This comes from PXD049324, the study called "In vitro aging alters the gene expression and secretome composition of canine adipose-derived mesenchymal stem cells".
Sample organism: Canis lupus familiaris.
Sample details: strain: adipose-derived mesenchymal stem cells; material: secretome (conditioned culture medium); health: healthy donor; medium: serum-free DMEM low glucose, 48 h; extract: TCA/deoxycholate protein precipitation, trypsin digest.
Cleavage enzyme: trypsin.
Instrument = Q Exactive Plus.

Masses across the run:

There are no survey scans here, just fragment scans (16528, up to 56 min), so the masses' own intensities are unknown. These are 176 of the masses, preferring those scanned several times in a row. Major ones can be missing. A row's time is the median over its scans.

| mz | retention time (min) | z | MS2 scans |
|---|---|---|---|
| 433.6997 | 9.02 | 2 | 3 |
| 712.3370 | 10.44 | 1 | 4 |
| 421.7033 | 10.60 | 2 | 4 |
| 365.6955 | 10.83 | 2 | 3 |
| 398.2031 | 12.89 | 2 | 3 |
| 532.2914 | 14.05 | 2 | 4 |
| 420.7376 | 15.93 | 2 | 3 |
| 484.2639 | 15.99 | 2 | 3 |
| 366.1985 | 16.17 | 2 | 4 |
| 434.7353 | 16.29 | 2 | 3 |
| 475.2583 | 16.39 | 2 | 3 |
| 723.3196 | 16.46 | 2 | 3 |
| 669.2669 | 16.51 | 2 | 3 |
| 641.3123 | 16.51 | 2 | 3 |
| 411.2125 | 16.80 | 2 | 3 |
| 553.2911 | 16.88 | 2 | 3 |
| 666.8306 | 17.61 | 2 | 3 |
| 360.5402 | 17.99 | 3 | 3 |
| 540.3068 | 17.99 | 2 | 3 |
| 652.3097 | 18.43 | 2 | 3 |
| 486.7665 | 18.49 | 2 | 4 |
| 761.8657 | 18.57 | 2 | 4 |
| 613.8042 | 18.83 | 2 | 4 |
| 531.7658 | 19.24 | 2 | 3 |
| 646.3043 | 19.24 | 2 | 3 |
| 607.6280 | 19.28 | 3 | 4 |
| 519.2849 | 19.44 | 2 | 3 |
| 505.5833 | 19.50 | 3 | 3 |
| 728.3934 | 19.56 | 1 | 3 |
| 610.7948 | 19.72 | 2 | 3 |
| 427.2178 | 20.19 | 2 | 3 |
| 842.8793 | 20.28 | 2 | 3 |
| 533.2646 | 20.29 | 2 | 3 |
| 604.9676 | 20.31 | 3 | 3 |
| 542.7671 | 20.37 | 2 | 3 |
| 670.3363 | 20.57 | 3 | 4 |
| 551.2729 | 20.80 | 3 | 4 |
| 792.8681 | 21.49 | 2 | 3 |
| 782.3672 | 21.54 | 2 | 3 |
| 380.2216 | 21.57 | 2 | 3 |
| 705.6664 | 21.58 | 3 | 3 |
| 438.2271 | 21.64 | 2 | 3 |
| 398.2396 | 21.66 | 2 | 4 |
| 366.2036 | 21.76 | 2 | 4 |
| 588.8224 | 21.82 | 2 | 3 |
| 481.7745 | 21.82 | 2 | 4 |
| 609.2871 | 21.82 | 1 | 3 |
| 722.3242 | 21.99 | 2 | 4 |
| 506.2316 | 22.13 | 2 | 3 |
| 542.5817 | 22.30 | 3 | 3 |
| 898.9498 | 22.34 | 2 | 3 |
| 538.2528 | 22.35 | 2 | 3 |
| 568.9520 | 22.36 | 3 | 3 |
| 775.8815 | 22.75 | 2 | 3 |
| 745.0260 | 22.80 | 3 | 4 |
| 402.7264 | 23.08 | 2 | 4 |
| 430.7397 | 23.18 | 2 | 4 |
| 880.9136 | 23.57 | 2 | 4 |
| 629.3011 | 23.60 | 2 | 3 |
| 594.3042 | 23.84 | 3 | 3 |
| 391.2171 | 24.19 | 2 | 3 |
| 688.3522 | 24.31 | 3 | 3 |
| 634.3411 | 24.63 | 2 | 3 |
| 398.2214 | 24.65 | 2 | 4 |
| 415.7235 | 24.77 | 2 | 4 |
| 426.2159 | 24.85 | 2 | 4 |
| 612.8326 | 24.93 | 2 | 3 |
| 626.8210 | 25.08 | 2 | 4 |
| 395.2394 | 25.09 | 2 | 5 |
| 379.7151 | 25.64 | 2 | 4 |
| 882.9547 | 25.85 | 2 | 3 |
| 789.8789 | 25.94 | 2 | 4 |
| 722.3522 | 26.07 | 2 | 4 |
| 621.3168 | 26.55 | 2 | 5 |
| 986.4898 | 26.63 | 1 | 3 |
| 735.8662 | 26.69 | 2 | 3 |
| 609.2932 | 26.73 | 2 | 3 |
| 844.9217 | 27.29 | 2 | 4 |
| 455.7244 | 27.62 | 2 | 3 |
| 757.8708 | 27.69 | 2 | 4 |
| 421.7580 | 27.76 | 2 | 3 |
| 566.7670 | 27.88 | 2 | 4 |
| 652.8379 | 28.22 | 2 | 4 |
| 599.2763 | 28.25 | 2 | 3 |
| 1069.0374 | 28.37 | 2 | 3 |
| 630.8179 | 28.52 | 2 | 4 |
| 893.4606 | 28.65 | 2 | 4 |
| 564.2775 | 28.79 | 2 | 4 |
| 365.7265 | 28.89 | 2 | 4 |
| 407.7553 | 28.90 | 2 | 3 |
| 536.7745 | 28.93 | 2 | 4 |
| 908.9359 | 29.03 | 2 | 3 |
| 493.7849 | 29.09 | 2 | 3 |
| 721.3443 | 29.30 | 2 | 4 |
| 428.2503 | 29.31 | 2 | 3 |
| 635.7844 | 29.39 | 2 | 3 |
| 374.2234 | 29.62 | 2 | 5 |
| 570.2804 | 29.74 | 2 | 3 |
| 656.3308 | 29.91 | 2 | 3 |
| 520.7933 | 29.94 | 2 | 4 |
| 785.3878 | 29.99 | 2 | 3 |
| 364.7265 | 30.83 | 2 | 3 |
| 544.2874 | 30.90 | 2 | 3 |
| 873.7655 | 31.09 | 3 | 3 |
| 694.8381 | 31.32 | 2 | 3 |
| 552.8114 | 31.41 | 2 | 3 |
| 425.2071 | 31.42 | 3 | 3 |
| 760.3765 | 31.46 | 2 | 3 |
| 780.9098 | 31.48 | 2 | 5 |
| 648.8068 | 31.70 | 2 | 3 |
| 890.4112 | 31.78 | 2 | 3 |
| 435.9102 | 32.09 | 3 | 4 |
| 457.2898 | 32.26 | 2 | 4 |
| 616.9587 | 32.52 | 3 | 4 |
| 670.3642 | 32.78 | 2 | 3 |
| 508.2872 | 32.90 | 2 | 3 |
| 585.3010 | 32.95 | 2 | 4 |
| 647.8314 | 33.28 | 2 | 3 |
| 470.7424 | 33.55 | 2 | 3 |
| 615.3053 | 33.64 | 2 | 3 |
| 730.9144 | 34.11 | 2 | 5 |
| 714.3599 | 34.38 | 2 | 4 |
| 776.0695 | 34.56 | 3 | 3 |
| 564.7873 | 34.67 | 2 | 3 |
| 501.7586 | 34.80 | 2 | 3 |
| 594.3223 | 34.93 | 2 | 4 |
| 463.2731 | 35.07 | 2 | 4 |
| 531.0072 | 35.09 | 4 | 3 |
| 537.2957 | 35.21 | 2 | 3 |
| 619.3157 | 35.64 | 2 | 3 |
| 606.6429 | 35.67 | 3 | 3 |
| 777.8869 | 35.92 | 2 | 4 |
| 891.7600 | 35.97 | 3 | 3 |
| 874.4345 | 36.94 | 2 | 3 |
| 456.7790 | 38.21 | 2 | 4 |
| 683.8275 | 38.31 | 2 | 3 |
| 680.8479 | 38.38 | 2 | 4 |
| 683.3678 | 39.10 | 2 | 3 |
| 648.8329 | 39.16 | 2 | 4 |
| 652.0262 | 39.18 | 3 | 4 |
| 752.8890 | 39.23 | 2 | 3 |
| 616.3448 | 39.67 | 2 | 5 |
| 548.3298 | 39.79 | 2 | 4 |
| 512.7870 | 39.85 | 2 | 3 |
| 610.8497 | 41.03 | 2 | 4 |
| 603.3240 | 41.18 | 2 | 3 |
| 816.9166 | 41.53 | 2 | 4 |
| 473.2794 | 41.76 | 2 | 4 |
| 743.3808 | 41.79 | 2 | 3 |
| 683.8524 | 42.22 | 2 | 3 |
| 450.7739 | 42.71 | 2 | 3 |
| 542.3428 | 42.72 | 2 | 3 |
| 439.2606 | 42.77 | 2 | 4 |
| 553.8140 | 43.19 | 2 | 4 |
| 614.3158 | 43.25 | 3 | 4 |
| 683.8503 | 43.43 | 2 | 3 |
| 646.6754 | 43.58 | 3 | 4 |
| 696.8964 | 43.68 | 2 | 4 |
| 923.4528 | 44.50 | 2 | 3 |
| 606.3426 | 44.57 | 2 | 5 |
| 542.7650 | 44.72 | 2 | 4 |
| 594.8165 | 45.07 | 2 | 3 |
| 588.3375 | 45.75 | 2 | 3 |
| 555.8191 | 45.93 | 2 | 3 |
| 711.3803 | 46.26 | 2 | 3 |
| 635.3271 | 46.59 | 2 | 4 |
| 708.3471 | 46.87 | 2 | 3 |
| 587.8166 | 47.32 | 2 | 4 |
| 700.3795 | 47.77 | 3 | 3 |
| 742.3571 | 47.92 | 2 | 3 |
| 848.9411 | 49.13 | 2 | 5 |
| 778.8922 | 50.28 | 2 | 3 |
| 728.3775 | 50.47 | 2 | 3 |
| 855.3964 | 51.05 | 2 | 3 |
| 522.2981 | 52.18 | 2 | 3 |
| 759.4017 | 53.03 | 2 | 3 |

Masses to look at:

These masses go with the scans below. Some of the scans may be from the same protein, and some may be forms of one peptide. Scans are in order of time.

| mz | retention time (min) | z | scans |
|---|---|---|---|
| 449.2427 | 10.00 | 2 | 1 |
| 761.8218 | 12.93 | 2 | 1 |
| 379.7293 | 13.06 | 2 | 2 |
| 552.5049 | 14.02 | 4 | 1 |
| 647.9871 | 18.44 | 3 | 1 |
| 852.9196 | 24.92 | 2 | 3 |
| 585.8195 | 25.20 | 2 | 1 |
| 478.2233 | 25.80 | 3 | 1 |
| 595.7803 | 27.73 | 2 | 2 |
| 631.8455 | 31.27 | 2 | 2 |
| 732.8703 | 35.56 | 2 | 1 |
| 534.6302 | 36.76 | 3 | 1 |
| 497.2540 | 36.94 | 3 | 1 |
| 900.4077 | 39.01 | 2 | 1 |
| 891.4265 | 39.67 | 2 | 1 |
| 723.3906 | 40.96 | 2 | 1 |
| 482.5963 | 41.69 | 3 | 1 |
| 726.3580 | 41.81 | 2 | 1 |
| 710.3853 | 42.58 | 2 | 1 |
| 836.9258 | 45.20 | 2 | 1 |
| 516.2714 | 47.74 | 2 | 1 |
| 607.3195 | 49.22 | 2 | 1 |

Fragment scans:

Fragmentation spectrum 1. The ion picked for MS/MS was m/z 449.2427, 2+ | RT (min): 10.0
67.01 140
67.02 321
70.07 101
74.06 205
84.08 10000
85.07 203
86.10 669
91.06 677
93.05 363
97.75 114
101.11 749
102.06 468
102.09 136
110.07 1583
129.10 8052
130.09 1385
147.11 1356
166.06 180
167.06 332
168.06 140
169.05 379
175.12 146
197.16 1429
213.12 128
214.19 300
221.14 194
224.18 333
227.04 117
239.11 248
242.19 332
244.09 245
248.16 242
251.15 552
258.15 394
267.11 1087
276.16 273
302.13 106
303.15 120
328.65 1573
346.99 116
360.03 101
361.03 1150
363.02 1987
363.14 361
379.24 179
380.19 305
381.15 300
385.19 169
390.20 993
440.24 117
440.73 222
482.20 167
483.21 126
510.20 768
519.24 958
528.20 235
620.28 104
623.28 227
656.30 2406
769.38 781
Candidate: KIHENEK, 0.99
What each peak is: y1 = 147.11, y2 = 276.16, y3 = 390.20, y4 = 519.24, y5 = 656.30, y5++ = 328.65, y6 = 769.38, y6++ = 385.19, b2 = 242.19, b3 = 379.24, y1-H2O = 129.10, y1-NH3 = 130.09, y2-H2O = 258.15, b2-H2O = 224.18, b5-NH3++ = 303.15, a1 = 101.11, a2 = 214.19, parent-NH3++ = 440.73, int HEN-H2O = 363.14, int IHE = 380.19, int HEN = 381.15, int HENE = 510.20, immonium K-NH3 = 84.08, immonium L/I = 86.10, immonium E = 102.06, immonium H = 110.07

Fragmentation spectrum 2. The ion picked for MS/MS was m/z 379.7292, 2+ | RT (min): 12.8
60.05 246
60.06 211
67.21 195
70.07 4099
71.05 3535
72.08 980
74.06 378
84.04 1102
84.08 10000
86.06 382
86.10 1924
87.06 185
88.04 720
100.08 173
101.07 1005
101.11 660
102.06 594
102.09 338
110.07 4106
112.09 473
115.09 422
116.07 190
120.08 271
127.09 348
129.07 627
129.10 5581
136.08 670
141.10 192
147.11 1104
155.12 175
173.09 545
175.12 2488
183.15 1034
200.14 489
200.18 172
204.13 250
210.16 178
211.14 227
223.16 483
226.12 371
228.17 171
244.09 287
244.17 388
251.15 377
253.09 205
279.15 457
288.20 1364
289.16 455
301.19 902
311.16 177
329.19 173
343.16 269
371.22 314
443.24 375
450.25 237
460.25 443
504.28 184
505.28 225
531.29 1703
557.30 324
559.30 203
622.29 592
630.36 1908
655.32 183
Candidate: KAVVADR, 0.45; KVDALGR, 0.05
The fragments do not clearly separate these candidates.
What each peak is for the first candidate: y1 = 175.12, y4 = 460.25, y6 = 630.36, b2 = 200.14, a1 = 101.11, parent-NH3++ = 371.22, immonium V = 72.08, immonium K-NH3 = 84.08, immonium D = 88.04, immonium R-NH3 = 112.09

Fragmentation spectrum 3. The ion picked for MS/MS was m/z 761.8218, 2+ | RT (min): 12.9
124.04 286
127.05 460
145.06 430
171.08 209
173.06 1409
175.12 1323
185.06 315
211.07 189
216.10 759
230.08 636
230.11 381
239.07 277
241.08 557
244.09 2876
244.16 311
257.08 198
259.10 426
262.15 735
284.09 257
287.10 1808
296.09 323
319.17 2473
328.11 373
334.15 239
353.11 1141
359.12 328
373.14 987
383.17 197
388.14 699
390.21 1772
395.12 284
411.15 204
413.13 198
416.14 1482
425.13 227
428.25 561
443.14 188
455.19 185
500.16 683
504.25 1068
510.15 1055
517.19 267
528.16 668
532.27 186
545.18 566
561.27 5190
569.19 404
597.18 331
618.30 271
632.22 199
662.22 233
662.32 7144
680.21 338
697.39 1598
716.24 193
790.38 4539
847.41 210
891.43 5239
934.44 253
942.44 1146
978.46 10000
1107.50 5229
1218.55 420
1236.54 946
Candidate: GDNEESTQTGNAGSR, 0.99
What each peak is: y1 = 175.12, y2 = 262.15, y3 = 319.17, y4 = 390.21, y5 = 504.25, y6 = 561.27, y7 = 662.32, y8 = 790.38, y9 = 891.43, y10 = 978.46, y11 = 1107.50, y12 = 1236.54, b2 = 173.06, b3 = 287.10, b4 = 416.14, b5 = 545.18, b6 = 632.22, b5-NH3 = 528.16, b7-NH3 = 716.24, a2 = 145.06, a4 = 388.14, a5 = 517.19, int AGS = 216.10, int DN = 230.08, int TQ = 230.11, int NE = 244.09, int DNE = 359.12, int NEE = 373.14

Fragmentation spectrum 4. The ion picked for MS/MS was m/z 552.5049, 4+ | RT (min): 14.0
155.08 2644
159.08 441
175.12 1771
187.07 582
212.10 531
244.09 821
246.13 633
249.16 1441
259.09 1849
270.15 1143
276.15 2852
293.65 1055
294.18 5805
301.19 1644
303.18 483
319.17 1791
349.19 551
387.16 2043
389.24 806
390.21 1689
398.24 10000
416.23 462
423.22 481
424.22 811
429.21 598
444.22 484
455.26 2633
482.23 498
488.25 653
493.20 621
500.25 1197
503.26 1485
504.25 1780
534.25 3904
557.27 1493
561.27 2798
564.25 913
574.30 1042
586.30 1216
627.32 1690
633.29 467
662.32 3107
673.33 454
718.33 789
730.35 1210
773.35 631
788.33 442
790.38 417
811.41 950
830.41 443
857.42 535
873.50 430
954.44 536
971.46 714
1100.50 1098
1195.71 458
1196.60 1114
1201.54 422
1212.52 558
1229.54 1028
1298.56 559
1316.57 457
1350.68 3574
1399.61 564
Relative to scan 3, this peptide measures about 684.36 Da heavier. The peaks in common include that scan's y1, y3, y4, y5, y6, y7 and y8. Moved by the same mass: that scan's b2 to 857.42 (b8 here), b3 to 971.46 (b9 here), b4 to 1100.50 (b10 here), b5 to 1229.54 (b11 here), b6 to 1316.57 (b12 here).
Candidate: RDDLGKGDNEESTQTGNAGSR, 0.99
What each peak is: y1 = 175.12, y3 = 319.17, y4 = 390.21, y5 = 504.25, y6 = 561.27, y7 = 662.32, y8 = 790.38, b3 = 387.16, b4 = 500.25, b5 = 557.27, b8 = 857.42, b8++ = 429.21, b9 = 971.46, b10 = 1100.50, b11 = 1229.54, b12 = 1316.57, b9-NH3 = 954.44, b11-NH3 = 1212.52, b12-H2O = 1298.56, b13-H2O = 1399.61, a11 = 1201.54

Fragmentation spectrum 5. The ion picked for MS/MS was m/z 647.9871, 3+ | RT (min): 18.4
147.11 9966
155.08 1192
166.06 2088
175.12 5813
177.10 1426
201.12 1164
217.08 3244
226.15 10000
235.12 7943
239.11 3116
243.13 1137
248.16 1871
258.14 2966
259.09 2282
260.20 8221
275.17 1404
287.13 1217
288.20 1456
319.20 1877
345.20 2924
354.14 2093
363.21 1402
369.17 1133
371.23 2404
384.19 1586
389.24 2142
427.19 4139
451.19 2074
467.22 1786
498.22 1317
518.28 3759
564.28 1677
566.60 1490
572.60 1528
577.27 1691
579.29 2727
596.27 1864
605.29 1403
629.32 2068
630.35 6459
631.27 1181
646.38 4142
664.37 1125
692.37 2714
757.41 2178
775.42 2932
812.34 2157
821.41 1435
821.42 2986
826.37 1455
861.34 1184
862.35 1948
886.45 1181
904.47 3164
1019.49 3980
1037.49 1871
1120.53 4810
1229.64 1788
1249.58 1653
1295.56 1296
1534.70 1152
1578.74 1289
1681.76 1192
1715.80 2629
Candidate: KPHTDLETDEEKEELK isolated at M+1, 0.99
What each peak is: y1 = 147.11, y2 = 260.20, y3 = 389.24, y4 = 518.28, y5 = 646.38, y6 = 775.42, y7 = 904.47, y8 = 1019.49, y9 = 1120.53, y10 = 1249.58, y13 = 1578.74, y14 = 1715.80, y14+++ = 572.60, b2 = 226.15, b3 = 363.21, b5 = 579.29, b6 = 692.37, b7 = 821.42, b9 = 1037.49, b11 = 1295.56, b14 = 1681.76, y3-H2O = 371.23, y6-H2O = 757.41, y7-H2O = 886.45, b3-H2O = 345.20, b13-H2O = 1534.70, a6 = 664.37, int TD = 217.08, int PH = 235.12, int HT = 239.11, int LE = 243.13, int EK = 258.14, int EE = 259.09, int PHTD = 451.19, int HTDL = 467.22, int PHTDL = 564.28

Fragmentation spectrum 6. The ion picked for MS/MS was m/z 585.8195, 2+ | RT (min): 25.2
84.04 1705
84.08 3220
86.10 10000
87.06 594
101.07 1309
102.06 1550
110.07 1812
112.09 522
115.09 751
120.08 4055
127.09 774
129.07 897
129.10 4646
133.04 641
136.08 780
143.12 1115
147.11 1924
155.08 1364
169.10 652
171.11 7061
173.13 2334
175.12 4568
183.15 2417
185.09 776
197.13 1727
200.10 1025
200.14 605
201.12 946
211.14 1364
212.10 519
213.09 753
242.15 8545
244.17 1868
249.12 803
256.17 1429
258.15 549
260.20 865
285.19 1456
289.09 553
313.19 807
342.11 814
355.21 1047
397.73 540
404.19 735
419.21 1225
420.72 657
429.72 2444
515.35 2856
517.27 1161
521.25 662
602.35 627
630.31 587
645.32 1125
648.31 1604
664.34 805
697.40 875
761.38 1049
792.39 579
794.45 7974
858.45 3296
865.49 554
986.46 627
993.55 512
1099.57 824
Candidate: LGAAPLTQPM(ox)R, 0.99
What each peak is: y1 = 175.12, y3 = 419.21, y5 = 648.31, y7 = 858.45, y7++ = 429.72, b2 = 171.11, b3 = 242.15, b4 = 313.19, y3-CH4SO = 355.21, y6-CH4SO = 697.40, y7-CH4SO = 794.45, y7-CH4SO++ = 397.73, y7-H2O++ = 420.72, y8-CH4SO = 865.49, a2 = 143.12, a4 = 285.19, int GAA = 200.10, immonium Q-NH3 = 84.04, immonium L/I = 86.10, immonium Q = 101.07, immonium R-NH3 = 112.09

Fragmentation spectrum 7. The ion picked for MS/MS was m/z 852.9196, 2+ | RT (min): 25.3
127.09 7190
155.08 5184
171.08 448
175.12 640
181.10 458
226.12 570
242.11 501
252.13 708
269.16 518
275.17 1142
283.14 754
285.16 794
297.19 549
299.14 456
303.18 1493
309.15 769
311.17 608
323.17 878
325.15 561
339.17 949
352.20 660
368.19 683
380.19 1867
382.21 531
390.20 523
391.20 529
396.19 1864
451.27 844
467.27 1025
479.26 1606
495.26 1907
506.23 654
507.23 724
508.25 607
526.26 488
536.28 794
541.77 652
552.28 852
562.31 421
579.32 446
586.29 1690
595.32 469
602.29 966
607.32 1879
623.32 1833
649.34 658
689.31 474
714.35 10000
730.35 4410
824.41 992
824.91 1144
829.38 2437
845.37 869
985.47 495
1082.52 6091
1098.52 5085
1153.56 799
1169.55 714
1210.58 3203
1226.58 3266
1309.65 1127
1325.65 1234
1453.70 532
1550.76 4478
Candidate: unidentified

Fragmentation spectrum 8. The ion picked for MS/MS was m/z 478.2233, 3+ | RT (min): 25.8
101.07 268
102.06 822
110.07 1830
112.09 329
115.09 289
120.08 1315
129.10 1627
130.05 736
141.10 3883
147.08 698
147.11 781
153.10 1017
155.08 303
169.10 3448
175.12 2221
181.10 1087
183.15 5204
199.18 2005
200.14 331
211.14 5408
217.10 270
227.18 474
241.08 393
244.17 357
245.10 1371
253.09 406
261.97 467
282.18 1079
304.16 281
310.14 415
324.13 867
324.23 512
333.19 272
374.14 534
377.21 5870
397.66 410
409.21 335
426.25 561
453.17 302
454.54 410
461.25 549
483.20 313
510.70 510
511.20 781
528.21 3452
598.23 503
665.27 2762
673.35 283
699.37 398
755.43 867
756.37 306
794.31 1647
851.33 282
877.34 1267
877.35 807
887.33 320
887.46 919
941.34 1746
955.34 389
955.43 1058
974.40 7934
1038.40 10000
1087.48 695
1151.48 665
Candidate: APLIPM(ox)EHC(triox)TTR, 0.90
What each peak is: y1 = 175.12, y3 = 377.21, y4 = 528.21, y5 = 665.27, y6 = 794.31, y6++ = 397.66, y7 = 941.34, y8 = 1038.40, y9 = 1151.48, b2 = 169.10, b3 = 282.18, y5-H2O++ = 324.13, y7-CH4SO = 877.35, y8-CH4SO = 974.40, y8-H2O++ = 510.70, y9-CH4SO = 1087.48, a2 = 141.10, int PL-CO = 183.15, int LI-CO = 199.18, int PL = 211.14, int PM(ox)-CO = 217.10, int LI = 227.18, int PM(ox) = 245.10, int PLI = 324.23, int PM(ox)E = 374.14, int PM(ox)EH = 511.20, immonium E = 102.06, immonium H = 110.07, immonium R-NH3 = 112.09

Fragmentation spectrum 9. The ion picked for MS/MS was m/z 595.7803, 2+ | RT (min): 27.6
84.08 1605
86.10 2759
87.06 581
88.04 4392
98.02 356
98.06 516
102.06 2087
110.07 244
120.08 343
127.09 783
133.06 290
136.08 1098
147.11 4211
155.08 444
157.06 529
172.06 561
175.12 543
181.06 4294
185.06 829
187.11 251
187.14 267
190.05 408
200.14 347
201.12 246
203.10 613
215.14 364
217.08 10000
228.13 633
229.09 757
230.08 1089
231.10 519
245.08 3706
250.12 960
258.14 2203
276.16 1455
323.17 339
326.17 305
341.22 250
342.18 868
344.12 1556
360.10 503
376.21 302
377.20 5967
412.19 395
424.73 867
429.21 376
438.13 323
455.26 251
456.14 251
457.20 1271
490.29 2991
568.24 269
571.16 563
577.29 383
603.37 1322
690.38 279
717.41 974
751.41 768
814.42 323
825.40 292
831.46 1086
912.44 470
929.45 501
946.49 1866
Candidate: DEDNNLLTEK, 0.99
What each peak is: y1 = 147.11, y2 = 276.16, y3 = 377.20, y4 = 490.29, y5 = 603.37, y6 = 717.41, y7 = 831.46, y8 = 946.49, b2 = 245.08, b3 = 360.10, y2-H2O = 258.14, y8-NH3 = 929.45, b4-H2O = 456.14, b5-NH3 = 571.16, a1 = 88.04, a2 = 217.08, int LT-CO = 187.14, int NL-CO = 200.14, int TE-CO = 203.10, int LT = 215.14, int NL = 228.13, int NN = 229.09, int DN = 230.08, int TE = 231.10, int NLL = 341.22, int NNL = 342.18, int DNN = 344.12, int NNLL = 455.26, int DNNL = 457.20, immonium K-NH3 = 84.08, immonium L/I = 86.10, immonium N = 87.06, immonium E = 102.06

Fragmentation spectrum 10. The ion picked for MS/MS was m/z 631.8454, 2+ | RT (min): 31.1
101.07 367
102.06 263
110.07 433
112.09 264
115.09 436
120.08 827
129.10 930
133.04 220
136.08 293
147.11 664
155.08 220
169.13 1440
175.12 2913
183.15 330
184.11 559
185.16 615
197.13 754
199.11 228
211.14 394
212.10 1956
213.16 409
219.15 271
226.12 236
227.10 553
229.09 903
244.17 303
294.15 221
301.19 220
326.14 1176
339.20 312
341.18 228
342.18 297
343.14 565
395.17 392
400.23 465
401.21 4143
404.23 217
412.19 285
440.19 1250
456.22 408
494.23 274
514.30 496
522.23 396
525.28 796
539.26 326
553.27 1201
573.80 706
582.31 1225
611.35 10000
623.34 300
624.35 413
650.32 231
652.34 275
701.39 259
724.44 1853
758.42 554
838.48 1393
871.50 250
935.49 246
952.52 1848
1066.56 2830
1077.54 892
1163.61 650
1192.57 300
Candidate: VPNNNLPIPER, 0.99
What each peak is: y1 = 175.12, y3 = 401.21, y4 = 514.30, y5 = 611.35, y6 = 724.44, y7 = 838.48, y8 = 952.52, y9 = 1066.56, y10 = 1163.61, y10++ = 582.31, b2 = 197.13, b5 = 539.26, b6 = 652.34, y8-NH3 = 935.49, y9-NH3++ = 525.28, y10-NH3++ = 573.80, b3-NH3 = 294.15, b5-NH3 = 522.23, a2 = 169.13, parent-NH3++ = 623.34, int LP-CO = 183.15, int PN-CO = 184.11, int PE-CO = 199.11, int LP = 211.14, int PN = 212.10, int PE = 227.10, int NN = 229.09, int PNN = 326.14, int NNL = 342.18, int NNN = 343.14, int PNNN = 440.19, int NNNL = 456.22, int PNNNL = 553.27, int PNNNLP = 650.32, immonium E = 102.06, immonium R-NH3 = 112.09
Probable co-eluting peptide: SC(cam)DVTSNTC(cam)LGPSIQTR, 3+, precursor 632.62. Ions: y3 = 404.23, y6 = 701.39, y7 = 758.42, y8 = 871.50

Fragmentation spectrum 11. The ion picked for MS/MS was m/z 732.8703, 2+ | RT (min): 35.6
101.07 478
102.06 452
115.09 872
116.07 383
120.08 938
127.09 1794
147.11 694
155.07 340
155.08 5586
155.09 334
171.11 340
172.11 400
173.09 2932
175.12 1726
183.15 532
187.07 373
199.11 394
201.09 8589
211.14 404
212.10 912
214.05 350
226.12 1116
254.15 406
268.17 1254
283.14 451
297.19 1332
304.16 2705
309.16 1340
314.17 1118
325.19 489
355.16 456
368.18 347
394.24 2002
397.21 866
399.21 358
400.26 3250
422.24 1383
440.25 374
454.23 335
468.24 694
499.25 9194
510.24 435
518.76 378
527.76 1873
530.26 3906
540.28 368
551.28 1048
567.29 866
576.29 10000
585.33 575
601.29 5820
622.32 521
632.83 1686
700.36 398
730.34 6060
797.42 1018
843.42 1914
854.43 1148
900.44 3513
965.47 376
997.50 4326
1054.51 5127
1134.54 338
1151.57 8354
Candidate: AELPGPGLEAPEER, 0.99
What each peak is: y1 = 175.12, y2 = 304.16, y4 = 530.26, y5 = 601.29, y6 = 730.34, y7 = 843.42, y8 = 900.44, y9 = 997.50, y9++ = 499.25, y10 = 1054.51, y10++ = 527.76, y11 = 1151.57, y11++ = 576.29, y12++ = 632.83, b2 = 201.09, b3 = 314.17, b5 = 468.24, b7 = 622.32, y10-H2O++ = 518.76, y11-NH3 = 1134.54, y11-H2O++ = 567.29, a2 = 173.09, a5 = 440.25, int PG-CO = 127.09, int PG = 155.08, int GL = 171.11, int LP-CO = 183.15, int LP = 211.14, int GPG = 212.10, int LPG = 268.17, int PGPG = 309.16, int GPGL = 325.19, int ELPG = 397.21, int PGPGL = 422.24, int PGPGLE = 551.28, immonium E = 102.06

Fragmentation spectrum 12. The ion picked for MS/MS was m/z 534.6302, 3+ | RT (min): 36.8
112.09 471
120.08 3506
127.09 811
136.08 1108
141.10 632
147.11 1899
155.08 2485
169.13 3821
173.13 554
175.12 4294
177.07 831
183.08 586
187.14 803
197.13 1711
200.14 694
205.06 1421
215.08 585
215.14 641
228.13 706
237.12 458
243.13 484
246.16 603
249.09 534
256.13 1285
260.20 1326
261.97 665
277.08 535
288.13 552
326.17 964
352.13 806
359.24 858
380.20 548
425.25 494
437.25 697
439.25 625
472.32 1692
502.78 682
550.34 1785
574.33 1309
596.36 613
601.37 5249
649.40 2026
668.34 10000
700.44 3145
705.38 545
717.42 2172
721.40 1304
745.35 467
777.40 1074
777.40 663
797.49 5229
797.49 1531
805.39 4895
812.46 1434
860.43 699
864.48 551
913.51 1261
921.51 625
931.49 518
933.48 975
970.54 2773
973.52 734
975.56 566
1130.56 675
Candidate: (+26)-RLEAGDHPVELLAR, 0.85
What each peak is: y1 = 175.12, y2 = 246.16, y3 = 359.24, y4 = 472.32, y5 = 601.37, y6 = 700.44, y7 = 797.49, b3 = 425.25, b6 = 668.34, b7 = 805.39, b10 = 1130.56, b13-H2O++ = 705.38, a7 = 777.40, int PVE = 326.17, int PVEL = 439.25, immonium R-NH3 = 112.09

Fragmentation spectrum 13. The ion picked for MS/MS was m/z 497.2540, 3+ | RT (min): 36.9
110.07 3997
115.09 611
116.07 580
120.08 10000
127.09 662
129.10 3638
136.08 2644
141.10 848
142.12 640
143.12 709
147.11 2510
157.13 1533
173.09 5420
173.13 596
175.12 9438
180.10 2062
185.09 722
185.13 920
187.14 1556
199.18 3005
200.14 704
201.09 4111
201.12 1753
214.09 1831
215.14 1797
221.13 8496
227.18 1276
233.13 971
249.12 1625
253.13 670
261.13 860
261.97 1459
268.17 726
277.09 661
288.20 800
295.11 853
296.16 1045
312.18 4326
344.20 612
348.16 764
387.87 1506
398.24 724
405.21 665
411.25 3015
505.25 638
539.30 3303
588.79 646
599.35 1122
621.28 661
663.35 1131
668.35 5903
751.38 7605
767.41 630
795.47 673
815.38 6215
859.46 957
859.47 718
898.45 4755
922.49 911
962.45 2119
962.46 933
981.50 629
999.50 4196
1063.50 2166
Candidate: EALLTFM(ox)EQVHR, 0.99
What each peak is: y1 = 175.12, y2 = 312.18, y3 = 411.25, y4 = 539.30, y5 = 668.35, y6 = 815.38, y7 = 962.45, y8 = 1063.50, y9++ = 588.79, b2 = 201.09, y6-CH4SO = 751.38, y7-CH4SO = 898.45, y8-CH4SO = 999.50, b3-H2O = 296.16, a2 = 173.09, int AL-CO = 157.13, int AL = 185.13, int LT-CO = 187.14, int LL-CO = 199.18, int LT = 215.14, int TF-CO = 221.13, int LL = 227.18, int TF = 249.12, int M(ox)E = 277.09, int FM(ox) = 295.11, immonium H = 110.07, immonium F = 120.08

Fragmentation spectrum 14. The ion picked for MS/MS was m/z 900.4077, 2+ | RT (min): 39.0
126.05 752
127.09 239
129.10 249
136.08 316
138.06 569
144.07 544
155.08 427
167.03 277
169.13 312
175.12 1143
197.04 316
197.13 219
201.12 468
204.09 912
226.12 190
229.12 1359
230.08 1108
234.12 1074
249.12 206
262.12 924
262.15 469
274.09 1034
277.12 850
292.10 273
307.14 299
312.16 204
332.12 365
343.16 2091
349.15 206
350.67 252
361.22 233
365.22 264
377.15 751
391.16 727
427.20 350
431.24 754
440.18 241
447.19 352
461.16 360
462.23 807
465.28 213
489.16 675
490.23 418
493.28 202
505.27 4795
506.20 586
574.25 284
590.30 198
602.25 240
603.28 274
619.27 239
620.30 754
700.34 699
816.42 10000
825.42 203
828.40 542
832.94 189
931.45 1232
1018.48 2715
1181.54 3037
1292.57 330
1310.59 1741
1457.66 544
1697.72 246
Candidate: IDNFEYSDPVDGSVSR, 0.99
What each peak is: y1 = 175.12, y2 = 262.15, y3 = 361.22, y5 = 505.27, y6 = 620.30, y8 = 816.42, y9 = 931.45, y10 = 1018.48, y11 = 1181.54, y12 = 1310.59, y13 = 1457.66, b2 = 229.12, b3 = 343.16, b4 = 490.23, b5 = 619.27, y6-NH3 = 603.28, y12-H2O = 1292.57, b5-NH3 = 602.25, a2 = 201.12, a4 = 462.23, int PV-CO = 169.13, int PV = 197.13, int DN = 230.08, int NF-CO = 234.12, int FE-CO = 249.12, int NF = 262.12, int FE = 277.12, int DPV = 312.16, int DNF = 377.15, int NFE = 391.16, int FEY = 440.18, immonium Y = 136.08

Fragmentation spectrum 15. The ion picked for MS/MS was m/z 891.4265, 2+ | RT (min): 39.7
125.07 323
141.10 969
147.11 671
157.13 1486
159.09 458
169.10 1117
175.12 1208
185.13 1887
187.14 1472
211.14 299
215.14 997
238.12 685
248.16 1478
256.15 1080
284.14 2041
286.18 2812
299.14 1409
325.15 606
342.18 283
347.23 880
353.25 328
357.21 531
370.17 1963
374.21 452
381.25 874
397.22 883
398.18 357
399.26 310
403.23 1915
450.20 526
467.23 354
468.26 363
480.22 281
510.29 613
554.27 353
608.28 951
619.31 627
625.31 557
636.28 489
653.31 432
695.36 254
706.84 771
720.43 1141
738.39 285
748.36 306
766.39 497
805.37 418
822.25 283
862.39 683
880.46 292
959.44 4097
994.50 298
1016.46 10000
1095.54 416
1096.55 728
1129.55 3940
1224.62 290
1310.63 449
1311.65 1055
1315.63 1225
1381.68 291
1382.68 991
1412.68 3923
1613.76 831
Candidate: APSNPWLGPGGETDVER, 0.99
What each peak is: y1 = 175.12, y3 = 403.23, y5 = 619.31, y7 = 805.37, y8 = 862.39, y9 = 959.44, y9++ = 480.22, y10 = 1016.46, y11 = 1129.55, y12 = 1315.63, y13 = 1412.68, y13++ = 706.84, y15 = 1613.76, b2 = 169.10, b4 = 370.17, b5 = 467.23, b6 = 653.31, b7 = 766.39, b3-H2O = 238.12, b5-NH3 = 450.20, b6-NH3 = 636.28, a2 = 141.10, a4 = 342.18, a6 = 625.31, a7 = 738.39, int PW-CO = 256.15, int PW = 284.14, int PSN = 299.14, int PWL = 397.22, int NPW = 398.18, immonium W = 159.09
Probable co-eluting peptide: AITIASQTNC(cam)PLYVTK, 2+, precursor 890.47. Ions: y1 = 147.11, b2 = 185.13, y2 = 248.16, b3 = 286.18, y3 = 347.23, b4 = 399.26, y4 = 510.29, y6 = 720.43, y7 = 880.46, y8 = 994.50, y9 = 1095.54, y11 = 1310.63, y12 = 1381.68

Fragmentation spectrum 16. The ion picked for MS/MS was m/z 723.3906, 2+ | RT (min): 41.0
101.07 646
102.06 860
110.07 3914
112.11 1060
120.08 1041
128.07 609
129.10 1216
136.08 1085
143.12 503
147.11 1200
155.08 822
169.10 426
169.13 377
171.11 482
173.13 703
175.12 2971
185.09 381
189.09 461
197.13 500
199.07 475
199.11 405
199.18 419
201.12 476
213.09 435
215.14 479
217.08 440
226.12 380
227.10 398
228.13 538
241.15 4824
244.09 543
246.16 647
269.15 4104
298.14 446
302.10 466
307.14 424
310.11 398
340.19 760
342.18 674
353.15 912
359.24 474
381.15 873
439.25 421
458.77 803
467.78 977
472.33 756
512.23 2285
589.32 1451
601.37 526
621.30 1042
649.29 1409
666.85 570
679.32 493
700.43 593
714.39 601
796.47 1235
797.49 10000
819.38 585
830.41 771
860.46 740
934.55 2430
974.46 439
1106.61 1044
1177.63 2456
Against scan 12, the neutral mass is about 156.10 Da lighter. Shared peaks include that scan's y1, y2, y3, y4, y5, y6 and y7. Shifted by that mass: that scan's b3 to 269.15 (b2 here), b6 to 512.23 (b5 here), b7 to 649.29 (b6 here), b10 to 974.46 (b9 here).
Candidate: (+26)-LEAGDHPVELLAR, 0.70
What each peak is: y1 = 175.12, y2 = 246.16, y3 = 359.24, y4 = 472.33, y5 = 601.37, y6 = 700.43, y7 = 797.49, y8 = 934.55, y8++ = 467.78, y10 = 1106.61, y11 = 1177.63, y11++ = 589.32, b2 = 269.15, b3 = 340.19, b5 = 512.23, b6 = 649.29, b9 = 974.46, y8-H2O++ = 458.77, a1 = 112.11, a2 = 241.15, a6 = 621.30, parent-H2O++ = 714.39, int PV-CO = 169.13, int PV = 197.13, int AGD = 244.09, int AGDH = 381.15, int PVEL = 439.25, immonium E = 102.06, immonium H = 110.07

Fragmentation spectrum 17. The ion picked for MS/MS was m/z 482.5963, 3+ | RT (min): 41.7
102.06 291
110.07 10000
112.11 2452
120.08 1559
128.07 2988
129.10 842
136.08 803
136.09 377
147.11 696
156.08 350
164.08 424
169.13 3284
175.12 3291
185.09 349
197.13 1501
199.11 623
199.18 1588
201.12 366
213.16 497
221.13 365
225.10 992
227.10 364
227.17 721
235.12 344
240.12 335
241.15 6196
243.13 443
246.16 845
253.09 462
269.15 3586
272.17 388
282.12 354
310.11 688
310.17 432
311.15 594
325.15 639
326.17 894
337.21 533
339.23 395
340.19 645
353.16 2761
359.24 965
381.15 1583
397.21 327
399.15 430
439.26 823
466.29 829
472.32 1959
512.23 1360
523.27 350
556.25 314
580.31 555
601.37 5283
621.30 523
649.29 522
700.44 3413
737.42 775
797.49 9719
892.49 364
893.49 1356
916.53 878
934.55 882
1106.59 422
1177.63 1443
Against scan 12, this peptide measures about 156.10 Da lighter. The peaks in common include that scan's y1, y2, y3, y4, y5, y6 and y7. Shifted by that mass: scan 12's b3 to 269.15 (b2 here), b6 to 512.23 (b5 here), b7 to 649.29 (b6 here).
Candidate: (+26)-LEAGDHPVELLAR, 0.85
What each peak is: y1 = 175.12, y2 = 246.16, y3 = 359.24, y4 = 472.32, y5 = 601.37, y6 = 700.44, y7 = 797.49, y8 = 934.55, y10 = 1106.59, y11 = 1177.63, b2 = 269.15, b3 = 340.19, b4 = 397.21, b5 = 512.23, b6 = 649.29, b6++ = 325.15, y8-H2O = 916.53, y11-H2O++ = 580.31, a1 = 112.11, a2 = 241.15, a6 = 621.30, int PV-CO = 169.13, int PV = 197.13, int LL-CO = 199.18, int DH-CO = 225.10, int LL = 227.17, int HP = 235.12, int EL = 243.13, int DH = 253.09, int GDH = 310.11, int PVE = 326.17, int AGDH = 381.15, int PVEL = 439.26, immonium E = 102.06, immonium H = 110.07

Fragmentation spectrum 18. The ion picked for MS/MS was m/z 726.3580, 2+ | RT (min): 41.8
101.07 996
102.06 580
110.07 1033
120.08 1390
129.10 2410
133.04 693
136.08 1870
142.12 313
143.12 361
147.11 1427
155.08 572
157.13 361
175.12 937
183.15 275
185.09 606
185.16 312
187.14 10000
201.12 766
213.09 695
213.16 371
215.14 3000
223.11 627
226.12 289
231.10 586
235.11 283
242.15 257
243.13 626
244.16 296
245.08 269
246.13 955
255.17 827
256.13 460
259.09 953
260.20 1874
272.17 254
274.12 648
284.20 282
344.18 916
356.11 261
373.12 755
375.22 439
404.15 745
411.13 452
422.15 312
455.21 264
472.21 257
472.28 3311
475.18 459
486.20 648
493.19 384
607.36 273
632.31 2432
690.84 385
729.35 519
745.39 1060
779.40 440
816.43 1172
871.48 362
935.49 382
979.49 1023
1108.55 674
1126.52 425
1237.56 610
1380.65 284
Candidate: TIEEYAIC(cam)PDLK, 0.99
What each peak is: y1 = 147.11, y2 = 260.20, y3 = 375.22, y4 = 472.28, y5 = 632.31, y6 = 745.39, y7 = 816.43, y8 = 979.49, y10 = 1237.56, b2 = 215.14, b3 = 344.18, y1-H2O = 129.10, b4-H2O = 455.21, a2 = 187.14, int PD-CO = 185.09, int PD = 213.09, int EE-CO = 231.10, int YA = 235.11, int IE = 243.13, int IC(cam)-CO = 246.13, int EE = 259.09, int IC(cam) = 274.12, int C(cam)PD = 373.12, int EEY-H2O = 404.15, int EEY = 422.15, int IC(cam)PD = 486.20, int EEYA = 493.19, immonium E = 102.06, immonium C(cam) = 133.04, immonium Y = 136.08

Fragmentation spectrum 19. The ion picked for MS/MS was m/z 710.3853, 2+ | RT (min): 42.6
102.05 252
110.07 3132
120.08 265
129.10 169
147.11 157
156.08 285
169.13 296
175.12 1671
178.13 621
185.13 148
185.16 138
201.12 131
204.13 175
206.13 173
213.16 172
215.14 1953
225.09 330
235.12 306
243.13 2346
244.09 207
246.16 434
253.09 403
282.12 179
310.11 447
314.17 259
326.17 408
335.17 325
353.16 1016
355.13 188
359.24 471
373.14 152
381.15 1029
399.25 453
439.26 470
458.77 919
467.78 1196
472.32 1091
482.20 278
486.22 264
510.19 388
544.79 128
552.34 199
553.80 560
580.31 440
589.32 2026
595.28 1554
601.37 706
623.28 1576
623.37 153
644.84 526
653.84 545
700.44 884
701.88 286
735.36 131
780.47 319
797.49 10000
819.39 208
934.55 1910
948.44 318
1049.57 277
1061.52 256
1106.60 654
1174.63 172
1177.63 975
Relative to scan 17, this peptide measures about 26.01 Da lighter. Shared peaks include scan 17's y3, y4, y5, y6, y7, y8, y10 and y11. Moved by the same mass: that scan's b2 to 243.13, b3 to 314.17, b5 to 486.22, b6 to 623.28.
Candidate: LEAGDHPVELLAR, 0.99
What each peak is: y1 = 175.12, y2 = 246.16, y3 = 359.24, y4 = 472.32, y5 = 601.37, y6 = 700.44, y7 = 797.49, y7++ = 399.25, y8 = 934.55, y8++ = 467.78, y9 = 1049.57, y10 = 1106.60, y10++ = 553.80, y11 = 1177.63, y11++ = 589.32, y12++ = 653.84, b2 = 243.13, b3 = 314.17, b5 = 486.22, b6 = 623.28, b8 = 819.39, b9 = 948.44, b10 = 1061.52, y7-NH3 = 780.47, y8-H2O++ = 458.77, y10-H2O++ = 544.79, y11-H2O++ = 580.31, y12-H2O++ = 644.84, a2 = 215.14, a6 = 595.28, parent-NH3++ = 701.88, int HP = 235.12, int AGD = 244.09, int DH = 253.09, int GDH = 310.11, int PVE = 326.17, int EAGD = 373.14, int AGDH = 381.15, int PVEL = 439.26, int PVELL = 552.34, int PVELLA = 623.37, immonium H = 110.07

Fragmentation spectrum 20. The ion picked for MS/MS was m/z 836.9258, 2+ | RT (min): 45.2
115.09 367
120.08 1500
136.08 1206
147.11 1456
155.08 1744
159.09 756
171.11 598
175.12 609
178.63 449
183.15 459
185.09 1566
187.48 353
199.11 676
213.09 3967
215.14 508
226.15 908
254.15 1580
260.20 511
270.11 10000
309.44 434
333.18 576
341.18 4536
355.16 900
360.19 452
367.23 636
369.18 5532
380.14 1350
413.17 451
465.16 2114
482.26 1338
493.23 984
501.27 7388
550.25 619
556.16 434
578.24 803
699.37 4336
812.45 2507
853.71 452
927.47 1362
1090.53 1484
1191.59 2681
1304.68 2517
Candidate: DPGVITYDLPTPAGEK, 0.99
What each peak is: y1 = 147.11, y3 = 333.18, y5 = 501.27, y7 = 699.37, y8 = 812.45, y9 = 927.47, y10 = 1090.53, y11 = 1191.59, y12 = 1304.68, b2 = 213.09, b3 = 270.11, b4 = 369.18, b5 = 482.26, a2 = 185.09, a4 = 341.18, int PG = 155.08, int PT-CO = 171.11, int PT = 199.11, int IT = 215.14, int PGV = 254.15, int PAGE = 355.16, int PGVI = 367.23, int TYD = 380.14, int ITYD = 493.23, immonium Y = 136.08

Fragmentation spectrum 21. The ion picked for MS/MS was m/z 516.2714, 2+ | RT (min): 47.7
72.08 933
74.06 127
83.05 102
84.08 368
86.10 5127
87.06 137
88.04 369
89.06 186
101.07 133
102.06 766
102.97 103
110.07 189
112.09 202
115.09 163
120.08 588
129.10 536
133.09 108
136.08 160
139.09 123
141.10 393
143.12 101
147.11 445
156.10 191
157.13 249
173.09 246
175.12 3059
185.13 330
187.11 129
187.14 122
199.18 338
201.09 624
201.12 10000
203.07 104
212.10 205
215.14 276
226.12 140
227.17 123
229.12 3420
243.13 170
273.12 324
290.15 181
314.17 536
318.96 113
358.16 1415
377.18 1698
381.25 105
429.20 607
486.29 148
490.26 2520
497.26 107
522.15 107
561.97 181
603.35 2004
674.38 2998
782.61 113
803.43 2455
Candidate: DLEALISDR, 0.99
What each peak is: y1 = 175.12, y2 = 290.15, y3 = 377.18, y4 = 490.26, y5 = 603.35, y6 = 674.38, y7 = 803.43, b2 = 229.12, b3 = 358.16, b4 = 429.20, y2-NH3 = 273.12, a1 = 88.04, a2 = 201.12, int AL-CO = 157.13, int EA-CO = 173.09, int AL = 185.13, int LI-CO = 199.18, int EA = 201.09, int SD = 203.07, int LE-CO = 215.14, int LI = 227.17, int LE = 243.13, int LEA = 314.17, immonium L/I = 86.10, immonium E = 102.06, immonium R-NH3 = 112.09

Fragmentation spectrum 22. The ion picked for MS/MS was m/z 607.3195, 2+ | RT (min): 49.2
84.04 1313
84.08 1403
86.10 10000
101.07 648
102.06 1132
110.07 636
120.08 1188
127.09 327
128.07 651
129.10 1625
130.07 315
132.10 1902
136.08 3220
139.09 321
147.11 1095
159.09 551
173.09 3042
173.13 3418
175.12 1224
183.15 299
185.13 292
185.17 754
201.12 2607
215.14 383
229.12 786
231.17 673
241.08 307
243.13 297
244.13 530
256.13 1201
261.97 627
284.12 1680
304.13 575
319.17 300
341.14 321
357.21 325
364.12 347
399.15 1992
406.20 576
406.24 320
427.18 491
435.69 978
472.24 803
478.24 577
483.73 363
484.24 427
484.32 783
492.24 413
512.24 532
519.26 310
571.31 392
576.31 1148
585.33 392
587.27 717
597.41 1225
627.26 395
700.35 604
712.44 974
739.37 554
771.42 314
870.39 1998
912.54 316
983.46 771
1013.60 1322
Candidate: (+26)-EQDIDKDLVI, 0.90
What each peak is: y1 = 132.10, y2 = 231.17, b2 = 284.12, b3 = 399.15, b4 = 512.24, b5 = 627.26, b7 = 870.39, b7++ = 435.69, b8 = 983.46, b8++ = 492.24, b7-NH3++ = 427.18, b8-NH3++ = 483.73, a1 = 128.07, a2 = 256.13, a4 = 484.24, int IDK = 357.21, int DIDK = 472.24, immonium E-H2O = 84.04, immonium K-NH3 = 84.08, immonium L/I = 86.10, immonium Q = 101.07, immonium E = 102.06

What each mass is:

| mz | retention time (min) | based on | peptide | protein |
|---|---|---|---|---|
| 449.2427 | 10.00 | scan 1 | KIHENEK | SPARC |
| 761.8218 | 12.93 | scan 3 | GDNEESTQTGNAGSR | SOD1 |
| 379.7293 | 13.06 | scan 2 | KAVVADR (only a guess) | - |
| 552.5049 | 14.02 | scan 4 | RDDLGKGDNEESTQTGNAGSR | SOD1 |
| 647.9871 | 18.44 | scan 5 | KPHTDLETDEEKEELK isolated at M+1 | AEBP1 |
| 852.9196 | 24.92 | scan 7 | unknown | - |
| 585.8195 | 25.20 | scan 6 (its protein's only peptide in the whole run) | LGAAPLTQPM(ox)R | COL16A1 (rests on one peptide) |
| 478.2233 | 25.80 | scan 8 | APLIPM(ox)EHC(triox)TTR | SPARC |
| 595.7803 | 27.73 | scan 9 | DEDNNLLTEK | SPARC |
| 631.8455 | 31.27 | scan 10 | VPNNNLPIPER | AEBP1 |
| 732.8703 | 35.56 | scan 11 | AELPGPGLEAPEER | AEBP1 |
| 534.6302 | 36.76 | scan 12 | (+26)-RLEAGDHPVELLAR | SPARC |
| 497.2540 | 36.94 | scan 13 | EALLTFM(ox)EQVHR | AEBP1 |
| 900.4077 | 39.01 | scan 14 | IDNFEYSDPVDGSVSR | PGM1 |
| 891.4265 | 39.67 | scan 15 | APSNPWLGPGGETDVER | AEBP1 |
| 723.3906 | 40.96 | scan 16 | (+26)-LEAGDHPVELLAR (uncertain) | SPARC, if the peptide is right |
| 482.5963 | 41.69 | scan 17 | (+26)-LEAGDHPVELLAR | SPARC |
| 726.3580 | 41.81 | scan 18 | TIEEYAIC(cam)PDLK | PGM1 |
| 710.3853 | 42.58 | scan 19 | LEAGDHPVELLAR | SPARC |
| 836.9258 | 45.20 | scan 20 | DPGVITYDLPTPAGEK | VARS1 |
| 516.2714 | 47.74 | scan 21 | DLEALISDR | PGM1 |
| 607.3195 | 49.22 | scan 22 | (+26)-EQDIDKDLVI | SPARC |

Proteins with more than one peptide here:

- Scans 1, 8, 9, 12, 17, 19 and 22: 6 peptides of SPARC (SPARC, A0A8I3MWF4). These scans cover residues 201-210, 217-237, 276-287 and 313-322 of its 322 residues. Scan 16 may belong here too.
- Scans 3 and 4: 2 peptides of Superoxide dismutase [Cu-Zn] (SOD1, Q8WNN6). These scans cover residues 123-143 of its 153 residues.
- Scans 5, 10, 11, 13 and 15: 5 peptides of Adipocyte enhancer-binding protein 1 (AEBP1, A0A8I3NCZ1). These scans cover residues 427-443, 500-513, 552-567, 949-959 and 1122-1133 of its 1375 residues.
- Scans 14, 18 and 21: 3 peptides of Phosphoglucomutase-1 (PGM1, A0A8C0S5M2). These scans cover residues 153-164, 444-452 and 471-486 of its 562 residues.